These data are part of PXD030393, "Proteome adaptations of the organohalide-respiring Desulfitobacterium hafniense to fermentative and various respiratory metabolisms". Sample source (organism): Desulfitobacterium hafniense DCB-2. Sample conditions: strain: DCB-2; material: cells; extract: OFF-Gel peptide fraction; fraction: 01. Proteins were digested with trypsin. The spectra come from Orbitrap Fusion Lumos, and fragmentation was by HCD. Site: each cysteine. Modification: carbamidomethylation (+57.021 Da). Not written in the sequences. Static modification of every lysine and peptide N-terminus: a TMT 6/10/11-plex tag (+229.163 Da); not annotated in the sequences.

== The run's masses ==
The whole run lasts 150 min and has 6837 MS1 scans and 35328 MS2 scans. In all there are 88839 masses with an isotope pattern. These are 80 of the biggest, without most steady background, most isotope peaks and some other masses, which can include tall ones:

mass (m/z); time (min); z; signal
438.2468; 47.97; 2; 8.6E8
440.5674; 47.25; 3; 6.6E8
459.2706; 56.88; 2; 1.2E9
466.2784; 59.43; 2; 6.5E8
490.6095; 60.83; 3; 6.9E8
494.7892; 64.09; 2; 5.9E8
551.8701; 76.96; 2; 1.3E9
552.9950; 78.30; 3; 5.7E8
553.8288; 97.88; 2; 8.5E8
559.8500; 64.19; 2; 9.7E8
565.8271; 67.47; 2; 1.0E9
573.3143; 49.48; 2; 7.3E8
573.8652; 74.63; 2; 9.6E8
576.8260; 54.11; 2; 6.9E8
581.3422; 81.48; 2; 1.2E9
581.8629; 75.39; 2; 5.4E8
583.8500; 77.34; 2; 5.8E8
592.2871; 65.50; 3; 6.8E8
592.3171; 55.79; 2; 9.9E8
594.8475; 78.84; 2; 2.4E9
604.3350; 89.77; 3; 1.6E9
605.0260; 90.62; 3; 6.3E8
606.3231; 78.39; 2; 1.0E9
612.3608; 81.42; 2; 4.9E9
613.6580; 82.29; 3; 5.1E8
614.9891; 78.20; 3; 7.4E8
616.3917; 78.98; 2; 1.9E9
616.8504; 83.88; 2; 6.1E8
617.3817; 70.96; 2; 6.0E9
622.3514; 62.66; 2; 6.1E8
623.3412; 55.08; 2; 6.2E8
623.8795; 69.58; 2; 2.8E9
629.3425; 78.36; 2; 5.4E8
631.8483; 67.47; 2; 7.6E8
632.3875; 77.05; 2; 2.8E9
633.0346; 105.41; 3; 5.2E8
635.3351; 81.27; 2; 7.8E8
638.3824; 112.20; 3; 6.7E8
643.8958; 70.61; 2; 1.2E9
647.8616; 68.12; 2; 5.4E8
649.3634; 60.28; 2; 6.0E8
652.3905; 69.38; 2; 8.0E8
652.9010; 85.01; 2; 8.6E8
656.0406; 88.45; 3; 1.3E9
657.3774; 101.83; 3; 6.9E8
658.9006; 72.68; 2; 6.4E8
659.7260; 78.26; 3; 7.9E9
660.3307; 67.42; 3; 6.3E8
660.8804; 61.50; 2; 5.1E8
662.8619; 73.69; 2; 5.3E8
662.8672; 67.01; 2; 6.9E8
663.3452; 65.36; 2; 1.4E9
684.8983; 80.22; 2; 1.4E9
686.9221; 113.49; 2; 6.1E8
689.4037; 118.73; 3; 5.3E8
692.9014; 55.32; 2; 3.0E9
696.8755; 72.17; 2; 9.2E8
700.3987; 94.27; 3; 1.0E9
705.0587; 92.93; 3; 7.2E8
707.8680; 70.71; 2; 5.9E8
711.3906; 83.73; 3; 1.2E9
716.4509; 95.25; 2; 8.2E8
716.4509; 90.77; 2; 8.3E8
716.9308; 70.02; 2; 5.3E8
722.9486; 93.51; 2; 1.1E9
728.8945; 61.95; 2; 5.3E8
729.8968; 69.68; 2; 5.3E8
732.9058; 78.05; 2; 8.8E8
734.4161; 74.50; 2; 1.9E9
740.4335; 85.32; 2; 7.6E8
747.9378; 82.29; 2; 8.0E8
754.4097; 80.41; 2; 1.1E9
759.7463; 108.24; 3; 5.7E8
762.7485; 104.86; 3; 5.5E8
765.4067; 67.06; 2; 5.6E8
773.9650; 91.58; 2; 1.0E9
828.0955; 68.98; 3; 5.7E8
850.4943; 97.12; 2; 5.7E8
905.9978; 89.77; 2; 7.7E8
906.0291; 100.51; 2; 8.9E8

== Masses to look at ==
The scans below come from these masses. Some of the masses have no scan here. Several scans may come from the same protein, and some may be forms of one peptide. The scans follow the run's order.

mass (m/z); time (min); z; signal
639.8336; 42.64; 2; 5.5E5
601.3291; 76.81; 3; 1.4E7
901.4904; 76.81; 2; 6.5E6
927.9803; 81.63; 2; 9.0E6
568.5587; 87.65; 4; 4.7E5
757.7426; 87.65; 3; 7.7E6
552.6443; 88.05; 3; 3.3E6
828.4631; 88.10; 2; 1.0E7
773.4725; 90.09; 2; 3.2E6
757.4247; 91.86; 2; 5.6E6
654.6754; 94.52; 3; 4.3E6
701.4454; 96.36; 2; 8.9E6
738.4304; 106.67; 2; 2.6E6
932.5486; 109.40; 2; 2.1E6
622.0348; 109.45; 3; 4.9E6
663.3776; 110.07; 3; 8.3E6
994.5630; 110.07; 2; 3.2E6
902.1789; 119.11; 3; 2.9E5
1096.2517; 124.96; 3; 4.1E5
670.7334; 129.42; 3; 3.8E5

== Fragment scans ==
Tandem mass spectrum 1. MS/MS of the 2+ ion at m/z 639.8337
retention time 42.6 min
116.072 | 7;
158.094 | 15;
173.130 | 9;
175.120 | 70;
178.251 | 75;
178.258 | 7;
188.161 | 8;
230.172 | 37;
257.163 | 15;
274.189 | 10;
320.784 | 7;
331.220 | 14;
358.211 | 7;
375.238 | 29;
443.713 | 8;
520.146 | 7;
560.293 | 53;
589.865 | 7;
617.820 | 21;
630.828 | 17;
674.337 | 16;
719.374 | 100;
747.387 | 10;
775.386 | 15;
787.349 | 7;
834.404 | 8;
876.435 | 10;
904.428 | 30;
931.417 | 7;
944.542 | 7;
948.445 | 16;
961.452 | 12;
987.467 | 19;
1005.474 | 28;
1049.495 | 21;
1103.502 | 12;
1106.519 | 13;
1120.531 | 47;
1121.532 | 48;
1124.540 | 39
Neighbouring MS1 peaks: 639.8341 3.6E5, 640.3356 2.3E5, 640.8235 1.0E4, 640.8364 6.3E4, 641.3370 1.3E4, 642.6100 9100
Assignment: TNN(deam)GGTETVR
Certainty: confident
From: GerMN domain-containing protein (Dhaf_0896, B8FY72)
Peak labels:
175.12  y1
274.19  y2
375.24  y3
719.37  y7
834.40  y8
948.45  y9
331.22  b1
560.29  b3
674.34  b5
775.39  b6
904.43  b7
1005.47  b8
158.09  y1-NH3
257.16  y2-NH3
358.21  y3-NH3
931.42  y9-NH3
987.47  b8-H2O
747.39  a6
876.44  a7
630.83  parent-H2O++
230.17  tag ion

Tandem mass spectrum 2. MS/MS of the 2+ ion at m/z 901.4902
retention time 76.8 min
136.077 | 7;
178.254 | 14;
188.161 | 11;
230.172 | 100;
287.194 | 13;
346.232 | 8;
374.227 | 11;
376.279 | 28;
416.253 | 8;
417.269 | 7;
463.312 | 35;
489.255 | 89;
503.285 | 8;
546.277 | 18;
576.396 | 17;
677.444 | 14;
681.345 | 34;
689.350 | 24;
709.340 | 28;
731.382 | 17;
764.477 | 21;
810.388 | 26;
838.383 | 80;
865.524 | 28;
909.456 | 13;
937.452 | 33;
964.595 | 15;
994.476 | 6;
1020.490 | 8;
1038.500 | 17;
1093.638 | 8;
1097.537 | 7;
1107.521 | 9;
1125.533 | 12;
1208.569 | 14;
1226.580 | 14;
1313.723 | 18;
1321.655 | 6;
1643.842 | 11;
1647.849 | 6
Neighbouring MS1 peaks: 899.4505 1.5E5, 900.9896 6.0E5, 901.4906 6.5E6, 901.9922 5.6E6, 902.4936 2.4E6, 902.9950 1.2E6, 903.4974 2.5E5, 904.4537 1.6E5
Assignment: GSDGYEVTSTLSK
Certainty: confident
From: GerMN domain-containing protein (Dhaf_0896, B8FY72)
Peak labels:
376.28  y1
463.31  y2
576.40  y3
677.44  y4
764.48  y5
865.52  y6
964.60  y7
1093.64  y8
1313.72  y10
287.19  b1
374.23  b2
489.26  b3
546.28  b4
709.34  b5
838.38  b6
937.45  b7
1038.50  b8
1125.53  b9
1226.58  b10
1020.49  b8-H2O
1107.52  b9-H2O
1208.57  b10-H2O
1321.66  b11-H2O
346.23  a2
681.35  a5
810.39  a6
909.46  a7
1097.54  a9
136.08  immonium Y
230.17  tag ion

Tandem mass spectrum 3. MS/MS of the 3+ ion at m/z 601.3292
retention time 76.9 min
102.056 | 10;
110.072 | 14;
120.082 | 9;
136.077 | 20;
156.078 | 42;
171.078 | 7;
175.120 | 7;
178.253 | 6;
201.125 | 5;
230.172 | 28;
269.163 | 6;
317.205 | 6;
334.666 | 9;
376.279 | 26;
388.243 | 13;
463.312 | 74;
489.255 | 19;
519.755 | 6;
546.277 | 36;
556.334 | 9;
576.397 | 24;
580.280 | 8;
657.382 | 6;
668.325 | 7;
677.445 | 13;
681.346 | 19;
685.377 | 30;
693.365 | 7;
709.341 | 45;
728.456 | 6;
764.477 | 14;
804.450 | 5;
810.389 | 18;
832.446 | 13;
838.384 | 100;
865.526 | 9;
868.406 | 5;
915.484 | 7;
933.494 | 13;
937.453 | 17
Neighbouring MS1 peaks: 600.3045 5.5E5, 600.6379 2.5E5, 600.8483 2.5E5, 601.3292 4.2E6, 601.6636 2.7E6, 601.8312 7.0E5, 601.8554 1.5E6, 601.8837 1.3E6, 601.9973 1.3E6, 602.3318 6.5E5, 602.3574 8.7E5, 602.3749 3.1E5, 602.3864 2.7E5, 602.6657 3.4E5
Same neutral mass as scan 2, at another charge and at about the same time. Shared peaks include scan 2's b6, b7, y1, y2, y3, y4, y5 and y6.
Assignment: GSDGYEVTSTLSK
Certainty: confident
From: GerMN domain-containing protein (Dhaf_0896, B8FY72)
Peak labels:
376.28  y1
463.31  y2
576.40  y3
677.45  y4
764.48  y5
865.53  y6
489.26  b3
546.28  b4
709.34  b5
838.38  b6
937.45  b7
681.35  a5
810.39  a6
201.13  int(VT)
102.06  immonium E
136.08  immonium Y
230.17  tag ion

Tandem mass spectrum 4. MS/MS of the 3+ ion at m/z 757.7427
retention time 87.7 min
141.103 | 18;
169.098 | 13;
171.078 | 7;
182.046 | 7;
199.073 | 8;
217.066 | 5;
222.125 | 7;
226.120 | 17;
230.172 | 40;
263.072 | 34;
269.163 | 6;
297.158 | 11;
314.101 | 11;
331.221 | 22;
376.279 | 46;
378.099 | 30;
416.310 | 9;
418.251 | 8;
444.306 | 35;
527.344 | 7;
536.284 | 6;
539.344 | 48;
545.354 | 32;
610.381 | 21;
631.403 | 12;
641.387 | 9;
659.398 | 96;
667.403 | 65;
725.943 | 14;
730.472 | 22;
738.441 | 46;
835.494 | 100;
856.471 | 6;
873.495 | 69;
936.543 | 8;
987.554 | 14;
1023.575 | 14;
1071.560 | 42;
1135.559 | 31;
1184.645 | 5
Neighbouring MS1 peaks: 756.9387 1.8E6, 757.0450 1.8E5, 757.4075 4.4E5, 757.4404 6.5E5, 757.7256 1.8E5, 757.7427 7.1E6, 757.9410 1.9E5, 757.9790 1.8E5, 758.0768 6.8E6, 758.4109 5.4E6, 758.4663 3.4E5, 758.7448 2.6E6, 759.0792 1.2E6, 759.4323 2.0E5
Assignment: TITNVDM(ox)DLSTPAGAYK
Certainty: confident
From: GerMN domain-containing protein (Dhaf_0896, B8FY72)
Peak labels:
376.28  y1
539.34  y2
610.38  y3
667.40  y4
738.44  y5
835.49  y6
418.25  y6++
936.54  y7
1023.58  y8
331.22  b1
444.31  b2
545.35  b3
659.40  b4
873.50  b6
1135.56  b8
527.34  b3-H2O
641.39  b4-H2O
856.47  b6-NH3
1071.56  b8-CH4SO
1184.65  b9-CH4SO
416.31  a2
631.40  a4
141.10  int(PA-CO)
169.10  int(PA)
226.12  int(PAG)
263.07  int(DM(ox))
297.16  int(PAGA)
378.10  int(DM(ox)D)
230.17  tag ion

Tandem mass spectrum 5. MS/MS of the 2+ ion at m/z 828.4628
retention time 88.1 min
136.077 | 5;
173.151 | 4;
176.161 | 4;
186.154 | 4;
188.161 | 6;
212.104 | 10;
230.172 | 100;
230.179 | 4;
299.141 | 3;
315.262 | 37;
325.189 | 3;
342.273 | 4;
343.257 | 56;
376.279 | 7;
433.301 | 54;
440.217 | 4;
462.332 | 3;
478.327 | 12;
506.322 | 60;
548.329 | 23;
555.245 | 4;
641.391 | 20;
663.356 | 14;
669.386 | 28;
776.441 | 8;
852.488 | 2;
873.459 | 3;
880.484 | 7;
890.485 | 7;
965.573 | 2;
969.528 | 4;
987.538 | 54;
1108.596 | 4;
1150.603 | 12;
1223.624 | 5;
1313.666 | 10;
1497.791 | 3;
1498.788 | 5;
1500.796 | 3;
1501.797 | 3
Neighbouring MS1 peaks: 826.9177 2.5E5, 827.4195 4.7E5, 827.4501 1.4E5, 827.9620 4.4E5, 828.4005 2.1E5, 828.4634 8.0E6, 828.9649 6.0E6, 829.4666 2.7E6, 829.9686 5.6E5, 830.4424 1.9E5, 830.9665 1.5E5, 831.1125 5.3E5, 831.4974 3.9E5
Assignment: IYYPNIDDGK
Certainty: confident
From: GerMN domain-containing protein (Dhaf_0896, B8FY72)
Peak labels:
376.28  y1
433.30  y2
548.33  y3
663.36  y4
776.44  y5
890.49  y6
987.54  y7
1150.60  y8
1313.67  y9
343.26  b1
506.32  b2
669.39  b3
880.48  b5
1108.60  b7
1223.62  b8
873.46  y6-NH3
969.53  y7-H2O
315.26  a1
478.33  a2
641.39  a3
852.49  a5
212.10  int(PN)
325.19  int(PNI)
440.22  int(PNID)
555.25  int(PNIDD)
136.08  immonium Y
230.17  tag ion

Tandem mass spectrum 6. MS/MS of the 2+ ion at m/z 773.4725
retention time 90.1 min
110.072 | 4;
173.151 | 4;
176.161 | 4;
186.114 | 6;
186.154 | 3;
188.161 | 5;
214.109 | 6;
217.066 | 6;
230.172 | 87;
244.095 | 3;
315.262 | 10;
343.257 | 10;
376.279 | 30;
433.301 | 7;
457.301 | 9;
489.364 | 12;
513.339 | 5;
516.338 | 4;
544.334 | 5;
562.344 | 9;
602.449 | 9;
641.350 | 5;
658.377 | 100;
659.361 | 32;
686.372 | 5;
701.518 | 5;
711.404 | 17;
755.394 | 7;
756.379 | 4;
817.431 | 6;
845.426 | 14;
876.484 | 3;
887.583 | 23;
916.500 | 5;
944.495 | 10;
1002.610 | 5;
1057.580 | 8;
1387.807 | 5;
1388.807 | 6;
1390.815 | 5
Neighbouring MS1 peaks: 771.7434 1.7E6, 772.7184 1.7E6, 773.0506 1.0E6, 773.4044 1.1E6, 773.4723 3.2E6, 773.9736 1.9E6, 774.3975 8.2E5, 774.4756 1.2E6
Assignment: LNSN(deam)GEVLLK
Certainty: confident
From: GerMN domain-containing protein (Dhaf_0896, B8FY72)
Peak labels:
376.28  y1
489.36  y2
602.45  y3
701.52  y4
887.58  y6
1002.61  y7
343.26  b1
457.30  b2
544.33  b3
659.36  b4
845.43  b6
944.50  b7
1057.58  b8
641.35  b4-H2O
315.26  a1
516.34  a3
817.43  a6
916.50  a7
230.17  tag ion

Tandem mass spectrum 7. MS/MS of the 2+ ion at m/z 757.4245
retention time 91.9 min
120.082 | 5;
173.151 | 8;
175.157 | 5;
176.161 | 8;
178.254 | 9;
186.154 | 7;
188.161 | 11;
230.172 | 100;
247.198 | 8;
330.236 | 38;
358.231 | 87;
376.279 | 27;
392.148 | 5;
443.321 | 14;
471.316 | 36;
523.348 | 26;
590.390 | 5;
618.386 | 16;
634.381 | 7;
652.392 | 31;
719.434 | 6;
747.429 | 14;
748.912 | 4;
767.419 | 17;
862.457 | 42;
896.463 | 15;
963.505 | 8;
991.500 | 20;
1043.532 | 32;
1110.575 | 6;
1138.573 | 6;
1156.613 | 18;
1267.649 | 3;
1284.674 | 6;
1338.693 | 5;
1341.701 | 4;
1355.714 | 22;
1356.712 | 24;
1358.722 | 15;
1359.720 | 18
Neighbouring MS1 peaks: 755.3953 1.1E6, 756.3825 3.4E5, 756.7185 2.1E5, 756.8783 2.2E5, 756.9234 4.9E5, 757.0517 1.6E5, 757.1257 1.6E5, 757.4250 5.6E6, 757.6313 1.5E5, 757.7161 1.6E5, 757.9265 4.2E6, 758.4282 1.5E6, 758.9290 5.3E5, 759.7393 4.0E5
Assignment: QIFEDEFK
Certainty: confident
From: GerMN domain-containing protein (Dhaf_0896, B8FY72)
Peak labels:
376.28  y1
523.35  y2
652.39  y3
767.42  y4
896.46  y5
1043.53  y6
1156.61  y7
358.23  b1
471.32  b2
618.39  b3
747.43  b4
862.46  b5
991.50  b6
1138.57  b7
634.38  y3-H2O
330.24  a1
443.32  a2
590.39  a3
719.43  a4
963.51  a6
1110.58  a7
748.91  parent-NH3++
392.15  int(FED)
120.08  immonium F
230.17  tag ion

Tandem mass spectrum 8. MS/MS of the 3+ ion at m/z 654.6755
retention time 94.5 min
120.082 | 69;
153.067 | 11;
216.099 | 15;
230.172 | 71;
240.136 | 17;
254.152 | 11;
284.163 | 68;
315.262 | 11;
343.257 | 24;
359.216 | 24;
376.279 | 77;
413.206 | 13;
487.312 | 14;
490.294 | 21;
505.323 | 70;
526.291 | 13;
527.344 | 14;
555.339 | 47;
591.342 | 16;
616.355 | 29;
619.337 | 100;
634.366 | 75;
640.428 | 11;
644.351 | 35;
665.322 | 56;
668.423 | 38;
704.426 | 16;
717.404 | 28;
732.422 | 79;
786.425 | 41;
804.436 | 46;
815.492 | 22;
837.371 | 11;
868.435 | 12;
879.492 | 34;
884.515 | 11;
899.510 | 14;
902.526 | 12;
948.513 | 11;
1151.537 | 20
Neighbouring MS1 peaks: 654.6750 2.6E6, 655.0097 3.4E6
Assignment: LM(ox)ELFSQSM(ox)EEK
Certainty: confident
From: Methyl-accepting chemotaxis sensory transducer (Dhaf_3136, B8G098)
Peak labels:
376.28  y1
505.32  y2
634.37  y3
868.44  y5
343.26  b1
490.29  b2
619.34  b3
732.42  b4
879.49  b5
487.31  y2-H2O
616.36  y3-H2O
717.40  y4-CH4SO
804.44  y5-CH4SO
555.34  b3-CH4SO
668.42  b4-CH4SO
815.49  b5-CH4SO
902.53  b6-CH4SO
948.51  b6-H2O
315.26  a1
591.34  a3
704.43  a4
216.10  int(SQ)
120.08  immonium F
230.17  tag ion

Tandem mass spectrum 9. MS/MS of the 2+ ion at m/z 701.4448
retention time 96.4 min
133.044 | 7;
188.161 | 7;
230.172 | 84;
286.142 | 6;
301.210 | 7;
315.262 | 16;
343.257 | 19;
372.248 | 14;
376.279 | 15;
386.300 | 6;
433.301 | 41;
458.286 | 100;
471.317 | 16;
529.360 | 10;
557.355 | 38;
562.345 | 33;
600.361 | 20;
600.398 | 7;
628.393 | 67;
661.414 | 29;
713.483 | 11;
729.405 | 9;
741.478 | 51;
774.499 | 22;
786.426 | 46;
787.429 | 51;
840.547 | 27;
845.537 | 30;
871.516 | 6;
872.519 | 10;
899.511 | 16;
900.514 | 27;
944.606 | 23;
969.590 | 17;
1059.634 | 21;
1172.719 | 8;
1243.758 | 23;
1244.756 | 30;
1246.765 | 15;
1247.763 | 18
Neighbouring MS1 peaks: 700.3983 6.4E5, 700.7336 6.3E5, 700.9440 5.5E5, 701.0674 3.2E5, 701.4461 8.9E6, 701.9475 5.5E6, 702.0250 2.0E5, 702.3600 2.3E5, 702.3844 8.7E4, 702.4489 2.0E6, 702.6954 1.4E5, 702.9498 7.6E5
Assignment: LDVALVEGK
Certainty: confident
From: Transcriptional regulator, LysR family (Dhaf_1148, B8G0Z2)
Peak labels:
376.28  y1
433.30  y2
562.35  y3
661.41  y4
774.50  y5
845.54  y6
944.61  y7
1059.63  y8
343.26  b1
458.29  b2
557.36  b3
628.39  b4
741.48  b5
840.55  b6
969.59  b7
315.26  a1
529.36  a3
600.40  a4
713.48  a5
286.14  int(DVA)
230.17  tag ion

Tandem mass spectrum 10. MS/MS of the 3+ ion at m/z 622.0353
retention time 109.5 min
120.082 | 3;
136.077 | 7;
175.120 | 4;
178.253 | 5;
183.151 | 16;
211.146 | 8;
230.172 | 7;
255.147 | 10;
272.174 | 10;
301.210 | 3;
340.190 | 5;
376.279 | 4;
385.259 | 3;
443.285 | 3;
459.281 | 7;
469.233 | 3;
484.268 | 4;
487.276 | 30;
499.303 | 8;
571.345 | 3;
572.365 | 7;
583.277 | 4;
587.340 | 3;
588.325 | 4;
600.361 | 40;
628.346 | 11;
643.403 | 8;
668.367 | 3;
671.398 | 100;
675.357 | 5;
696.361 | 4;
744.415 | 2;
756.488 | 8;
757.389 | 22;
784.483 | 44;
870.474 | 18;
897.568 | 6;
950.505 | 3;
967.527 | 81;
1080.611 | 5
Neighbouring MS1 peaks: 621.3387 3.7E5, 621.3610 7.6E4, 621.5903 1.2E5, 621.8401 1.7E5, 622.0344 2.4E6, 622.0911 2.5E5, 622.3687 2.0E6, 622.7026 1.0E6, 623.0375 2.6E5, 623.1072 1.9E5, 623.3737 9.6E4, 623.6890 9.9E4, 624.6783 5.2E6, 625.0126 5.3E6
Assignment: AGEIAIIPLEENLPR
Certainty: confident
From: Transcriptional regulator, LysR family (Dhaf_1148, B8G0Z2)
Peak labels:
175.12  y1
272.17  y2
385.26  y3
499.30  y4
628.35  y5
757.39  y6
870.47  y7
967.53  y8
484.27  y8++
1080.61  y9
301.21  b1
487.28  b3
600.36  b4
671.40  b5
784.48  b6
897.57  b7
255.15  y2-NH3
950.51  y8-NH3
459.28  a3
572.37  a4
643.40  a5
756.49  a6
183.15  int(IP-CO)
211.15  int(IP)
340.19  int(PLE)
469.23  int(PLEE)
583.28  int(PLEEN)
696.36  int(PLEENL)
230.17  tag ion

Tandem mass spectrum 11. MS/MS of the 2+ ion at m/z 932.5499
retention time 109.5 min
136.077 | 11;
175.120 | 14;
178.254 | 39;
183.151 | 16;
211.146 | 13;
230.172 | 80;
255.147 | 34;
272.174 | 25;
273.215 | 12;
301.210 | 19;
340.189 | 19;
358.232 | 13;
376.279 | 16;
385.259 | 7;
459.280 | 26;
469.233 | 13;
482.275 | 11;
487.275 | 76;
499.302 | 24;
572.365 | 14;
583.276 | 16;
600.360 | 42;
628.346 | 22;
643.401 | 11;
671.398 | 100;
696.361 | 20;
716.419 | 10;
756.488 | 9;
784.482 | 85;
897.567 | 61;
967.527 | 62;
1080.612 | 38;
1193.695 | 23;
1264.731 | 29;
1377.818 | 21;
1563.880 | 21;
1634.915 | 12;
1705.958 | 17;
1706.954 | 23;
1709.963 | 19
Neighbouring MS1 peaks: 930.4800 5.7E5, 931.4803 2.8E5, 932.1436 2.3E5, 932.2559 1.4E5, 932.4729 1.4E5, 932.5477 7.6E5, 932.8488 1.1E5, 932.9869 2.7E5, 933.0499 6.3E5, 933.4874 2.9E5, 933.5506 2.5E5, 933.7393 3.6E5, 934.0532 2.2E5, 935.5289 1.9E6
The same neutral mass as scan 10, at another charge and at about the same time. Recurring here: scan 10's b7, y1, y2, y3, y4, y5, y8 and y9.
Assignment: AGEIAIIPLEENLPR
Certainty: confident
From: Transcriptional regulator, LysR family (Dhaf_1148, B8G0Z2)
Peak labels:
175.12  y1
272.17  y2
385.26  y3
499.30  y4
628.35  y5
967.53  y8
1080.61  y9
1193.70  y10
1264.73  y11
1377.82  y12
1563.88  y14
301.21  b1
358.23  b2
487.28  b3
600.36  b4
671.40  b5
784.48  b6
897.57  b7
255.15  y2-NH3
482.28  y4-NH3
273.22  a1
459.28  a3
572.37  a4
643.40  a5
756.49  a6
183.15  int(IP-CO)
211.15  int(IP)
340.19  int(PLE)
469.23  int(PLEE)
583.28  int(PLEEN)
696.36  int(PLEENL)
230.17  tag ion

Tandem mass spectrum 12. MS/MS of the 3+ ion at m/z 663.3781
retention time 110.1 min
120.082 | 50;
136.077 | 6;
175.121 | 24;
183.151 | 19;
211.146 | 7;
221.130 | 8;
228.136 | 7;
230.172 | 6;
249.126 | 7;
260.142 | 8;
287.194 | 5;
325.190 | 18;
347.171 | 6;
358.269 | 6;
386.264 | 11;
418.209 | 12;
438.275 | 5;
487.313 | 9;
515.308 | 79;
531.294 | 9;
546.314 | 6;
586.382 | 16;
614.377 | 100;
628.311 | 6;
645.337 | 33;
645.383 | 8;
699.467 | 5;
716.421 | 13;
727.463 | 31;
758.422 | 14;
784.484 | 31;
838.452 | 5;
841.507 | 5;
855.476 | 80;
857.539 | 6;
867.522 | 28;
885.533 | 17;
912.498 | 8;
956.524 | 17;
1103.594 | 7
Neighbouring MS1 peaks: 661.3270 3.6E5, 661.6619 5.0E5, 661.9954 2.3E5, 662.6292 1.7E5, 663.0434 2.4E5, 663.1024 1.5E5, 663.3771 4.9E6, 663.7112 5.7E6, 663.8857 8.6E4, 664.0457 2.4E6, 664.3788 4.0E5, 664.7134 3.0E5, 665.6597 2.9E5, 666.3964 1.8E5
Assignment: GVEVIGTFTPINLAGDR
Certainty: confident
From: Methyl-accepting chemotaxis sensory transducer (Dhaf_3136, B8G098)
Peak labels:
175.12  y1
347.17  y3
418.21  y4
531.29  y5
645.34  y6
758.42  y7
855.48  y8
956.52  y9
1103.59  y10
287.19  b1
386.26  b2
515.31  b3
614.38  b4
727.46  b5
784.48  b6
885.53  b7
628.31  y6-NH3
838.45  y8-NH3
867.52  b7-H2O
358.27  a2
487.31  a3
586.38  a4
699.47  a5
857.54  a7
183.15  int(PI-CO)
211.15  int(PI)
221.13  int(TF-CO)
228.14  int(IN)
249.13  int(TF)
325.19  int(PIN)
438.28  int(PINL)
120.08  immonium F
230.17  tag ion

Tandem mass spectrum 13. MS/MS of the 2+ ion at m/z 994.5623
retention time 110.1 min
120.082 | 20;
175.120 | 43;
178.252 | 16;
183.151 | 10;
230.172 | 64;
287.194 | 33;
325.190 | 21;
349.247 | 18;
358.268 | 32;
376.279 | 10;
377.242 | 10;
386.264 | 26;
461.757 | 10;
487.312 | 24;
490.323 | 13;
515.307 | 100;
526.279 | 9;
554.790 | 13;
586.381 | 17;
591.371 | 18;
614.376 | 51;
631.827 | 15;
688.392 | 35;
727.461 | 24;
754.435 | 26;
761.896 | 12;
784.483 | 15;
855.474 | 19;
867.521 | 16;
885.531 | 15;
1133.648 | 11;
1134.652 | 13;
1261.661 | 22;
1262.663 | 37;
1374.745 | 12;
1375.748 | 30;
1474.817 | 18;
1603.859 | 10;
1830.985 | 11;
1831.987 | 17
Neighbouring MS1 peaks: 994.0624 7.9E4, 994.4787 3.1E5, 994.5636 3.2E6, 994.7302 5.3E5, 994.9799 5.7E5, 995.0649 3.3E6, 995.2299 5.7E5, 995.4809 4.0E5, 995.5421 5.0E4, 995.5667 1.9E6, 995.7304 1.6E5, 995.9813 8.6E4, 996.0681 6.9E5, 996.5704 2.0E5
The same neutral mass as scan 12, at another charge and at about the same time. The peaks in common include scan 12's b2, b3, b4, b5, b6, b7, y1 and y8.
Assignment: GVEVIGTFTPINLAGDR
Certainty: confident
From: Methyl-accepting chemotaxis sensory transducer (Dhaf_3136, B8G098)
Peak labels:
175.12  y1
855.47  y8
1261.66  y12
1374.75  y13
287.19  b1
386.26  b2
515.31  b3
614.38  b4
727.46  b5
784.48  b6
885.53  b7
1133.65  b9
867.52  b7-H2O
358.27  a2
487.31  a3
586.38  a4
325.19  int(PIN)
120.08  immonium F
230.17  tag ion
1134.65  b9 M+1

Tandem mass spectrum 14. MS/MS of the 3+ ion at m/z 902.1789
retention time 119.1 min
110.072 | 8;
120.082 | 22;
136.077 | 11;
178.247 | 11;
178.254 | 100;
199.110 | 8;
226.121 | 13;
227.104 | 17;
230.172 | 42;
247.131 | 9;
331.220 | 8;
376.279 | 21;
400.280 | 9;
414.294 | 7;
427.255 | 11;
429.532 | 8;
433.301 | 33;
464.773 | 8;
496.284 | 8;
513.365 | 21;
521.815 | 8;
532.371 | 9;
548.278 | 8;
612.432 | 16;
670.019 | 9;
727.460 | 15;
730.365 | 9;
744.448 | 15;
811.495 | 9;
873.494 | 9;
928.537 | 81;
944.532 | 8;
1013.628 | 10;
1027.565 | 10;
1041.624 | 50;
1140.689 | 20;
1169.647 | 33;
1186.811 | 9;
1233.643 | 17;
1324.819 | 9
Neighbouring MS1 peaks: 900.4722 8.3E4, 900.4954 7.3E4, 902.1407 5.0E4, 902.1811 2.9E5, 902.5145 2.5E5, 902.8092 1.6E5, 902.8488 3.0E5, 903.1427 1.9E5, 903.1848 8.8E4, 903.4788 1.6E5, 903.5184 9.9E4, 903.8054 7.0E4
Assignment: GLIVDGSGLVIAFPQAEEM(ox)VGK
Certainty: fairly confident
Runners-up: GLIVDGSGLVIAFP(ox)QAEEMVGK, doubtful
These differ only in where the modification sits.
From: Methyl-accepting chemotaxis sensory transducer (Dhaf_3136, B8G098)
Peak labels (first sequence):
376.28  y1
433.30  y2
532.37  y3
1233.64  y9
400.28  b2
513.37  b3
612.43  b4
727.46  b5
928.54  b8
1041.62  b9
1140.69  b10
1324.82  b12
744.45  y5-CH4SO
873.49  y6-CH4SO
944.53  y7-CH4SO
1169.65  y9-CH4SO
1013.63  a9
226.12  int(PQ)
120.08  immonium F
230.17  tag ion

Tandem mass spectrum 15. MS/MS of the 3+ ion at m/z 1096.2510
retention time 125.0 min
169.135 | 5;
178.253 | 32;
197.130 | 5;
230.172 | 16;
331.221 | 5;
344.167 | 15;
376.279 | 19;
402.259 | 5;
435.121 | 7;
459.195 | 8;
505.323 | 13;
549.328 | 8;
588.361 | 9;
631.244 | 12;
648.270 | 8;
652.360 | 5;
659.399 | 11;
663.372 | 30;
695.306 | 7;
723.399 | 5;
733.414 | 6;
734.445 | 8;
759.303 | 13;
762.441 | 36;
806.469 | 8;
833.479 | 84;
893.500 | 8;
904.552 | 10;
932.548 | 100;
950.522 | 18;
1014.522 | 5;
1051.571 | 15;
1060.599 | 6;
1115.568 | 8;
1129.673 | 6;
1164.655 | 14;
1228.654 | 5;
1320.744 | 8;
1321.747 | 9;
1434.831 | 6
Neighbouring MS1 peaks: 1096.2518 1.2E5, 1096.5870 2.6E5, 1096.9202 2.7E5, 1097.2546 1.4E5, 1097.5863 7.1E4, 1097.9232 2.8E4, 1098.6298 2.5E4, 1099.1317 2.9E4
Assignment: TAFNVAVPVM(ox)DGDQVLGVLTGSFAM(ox)EK
Certainty: confident
From: Methyl-accepting chemotaxis sensory transducer (Dhaf_3136, B8G098)
Peak labels:
376.28  y1
505.32  y2
652.36  y3
723.40  y4
1014.52  y7
1115.57  y8
1228.65  y9
331.22  b1
402.26  b2
549.33  b3
663.37  b4
762.44  b5
833.48  b6
932.55  b7
588.36  y3-CH4SO
659.40  y4-CH4SO
806.47  y5-CH4SO
893.50  y6-CH4SO
950.52  y7-CH4SO
1051.57  y8-CH4SO
1164.66  y9-CH4SO
1320.74  y11-CH4SO
734.45  a5
904.55  a7
169.14  int(VP-CO)
197.13  int(VP)
344.17  int(PVM(ox))
435.12  int(M(ox)DGD)
459.20  int(PVM(ox)D)
631.24  int(PVM(ox)DGD)
230.17  tag ion
1321.75  y11-CH4SO M+1

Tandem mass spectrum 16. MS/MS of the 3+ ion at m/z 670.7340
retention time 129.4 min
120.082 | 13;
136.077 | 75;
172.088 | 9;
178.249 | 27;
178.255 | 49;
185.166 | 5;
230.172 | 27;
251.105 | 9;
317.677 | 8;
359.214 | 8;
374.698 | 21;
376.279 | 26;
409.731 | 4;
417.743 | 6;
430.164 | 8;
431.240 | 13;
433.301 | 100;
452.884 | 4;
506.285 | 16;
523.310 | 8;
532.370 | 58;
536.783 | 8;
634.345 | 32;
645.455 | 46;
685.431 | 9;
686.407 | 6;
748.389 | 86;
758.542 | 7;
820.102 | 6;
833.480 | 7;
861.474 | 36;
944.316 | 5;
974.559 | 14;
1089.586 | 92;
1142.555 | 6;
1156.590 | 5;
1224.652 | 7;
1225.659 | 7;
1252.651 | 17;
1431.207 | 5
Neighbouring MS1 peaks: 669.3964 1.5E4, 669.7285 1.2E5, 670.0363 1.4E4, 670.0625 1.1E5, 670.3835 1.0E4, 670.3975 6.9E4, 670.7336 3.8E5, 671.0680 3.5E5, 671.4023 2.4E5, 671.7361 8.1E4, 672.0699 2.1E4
Assignment: EFQNLLDYILVGK
Certainty: confident
From: Aromatic acid exporter family member 1 (Dhaf_2854, B8FXF8)
Peak labels:
376.28  y1
433.30  y2
532.37  y3
645.46  y4
758.54  y5
359.21  b1
506.29  b2
634.35  b3
748.39  b4
861.47  b5
974.56  b6
1089.59  b7
1252.65  b8
833.48  a5
1224.65  a8
120.08  immonium F
136.08  immonium Y
230.17  tag ion
1225.66  a8 M+1

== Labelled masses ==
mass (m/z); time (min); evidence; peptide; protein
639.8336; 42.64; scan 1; TNN(deam)GGTETVR; GerMN domain-containing protein (B8FY72)
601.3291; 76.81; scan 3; GSDGYEVTSTLSK; GerMN domain-containing protein (B8FY72)
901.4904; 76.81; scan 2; GSDGYEVTSTLSK; GerMN domain-containing protein (B8FY72)
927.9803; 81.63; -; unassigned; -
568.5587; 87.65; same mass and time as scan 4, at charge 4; TITNVDM(ox)DLSTPAGAYK; GerMN domain-containing protein (B8FY72)
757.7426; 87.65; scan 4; TITNVDM(ox)DLSTPAGAYK; GerMN domain-containing protein (B8FY72)
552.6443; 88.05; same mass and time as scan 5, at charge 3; IYYPNIDDGK; GerMN domain-containing protein (B8FY72)
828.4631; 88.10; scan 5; IYYPNIDDGK; GerMN domain-containing protein (B8FY72)
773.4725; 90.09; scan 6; LNSN(deam)GEVLLK; GerMN domain-containing protein (B8FY72)
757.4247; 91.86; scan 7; QIFEDEFK; GerMN domain-containing protein (B8FY72)
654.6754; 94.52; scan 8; LM(ox)ELFSQSM(ox)EEK; Methyl-accepting chemotaxis sensory transducer (B8G098)
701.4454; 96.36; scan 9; LDVALVEGK; Transcriptional regulator, LysR family (B8G0Z2)
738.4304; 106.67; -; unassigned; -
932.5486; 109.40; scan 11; AGEIAIIPLEENLPR; Transcriptional regulator, LysR family (B8G0Z2)
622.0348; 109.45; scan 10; AGEIAIIPLEENLPR; Transcriptional regulator, LysR family (B8G0Z2)
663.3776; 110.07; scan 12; GVEVIGTFTPINLAGDR; Methyl-accepting chemotaxis sensory transducer (B8G098)
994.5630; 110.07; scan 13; GVEVIGTFTPINLAGDR; Methyl-accepting chemotaxis sensory transducer (B8G098)
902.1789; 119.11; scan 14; GLIVDGSGLVIAFPQAEEM(ox)VGK (site uncertain); Methyl-accepting chemotaxis sensory transducer (B8G098)
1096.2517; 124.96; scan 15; TAFNVAVPVM(ox)DGDQVLGVLTGSFAM(ox)EK; Methyl-accepting chemotaxis sensory transducer (B8G098)
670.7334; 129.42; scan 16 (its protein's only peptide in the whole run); EFQNLLDYILVGK; Aromatic acid exporter family member 1 (B8FXF8) (rests on one peptide)

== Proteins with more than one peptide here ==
- Scans 1, 2, 3, 4, 5, 6 and 7: 6 peptides of GerMN domain-containing protein (Dhaf_0896, B8FY72). These scans cover residues 87-96, 126-135, 153-169, 199-211, 224-233 and 251-258 of its 356 residues.
- Scans 8, 12, 13, 14 and 15: 4 peptides of Methyl-accepting chemotaxis sensory transducer (Dhaf_3136, B8G098). These scans cover residues 151-177, 193-214, 237-248 and 260-276 of its 678 residues.
- Scans 9, 10 and 11: 2 peptides of Transcriptional regulator, LysR family (Dhaf_1148, B8G0Z2). These scans cover residues 141-149 and 251-265 of its 303 residues.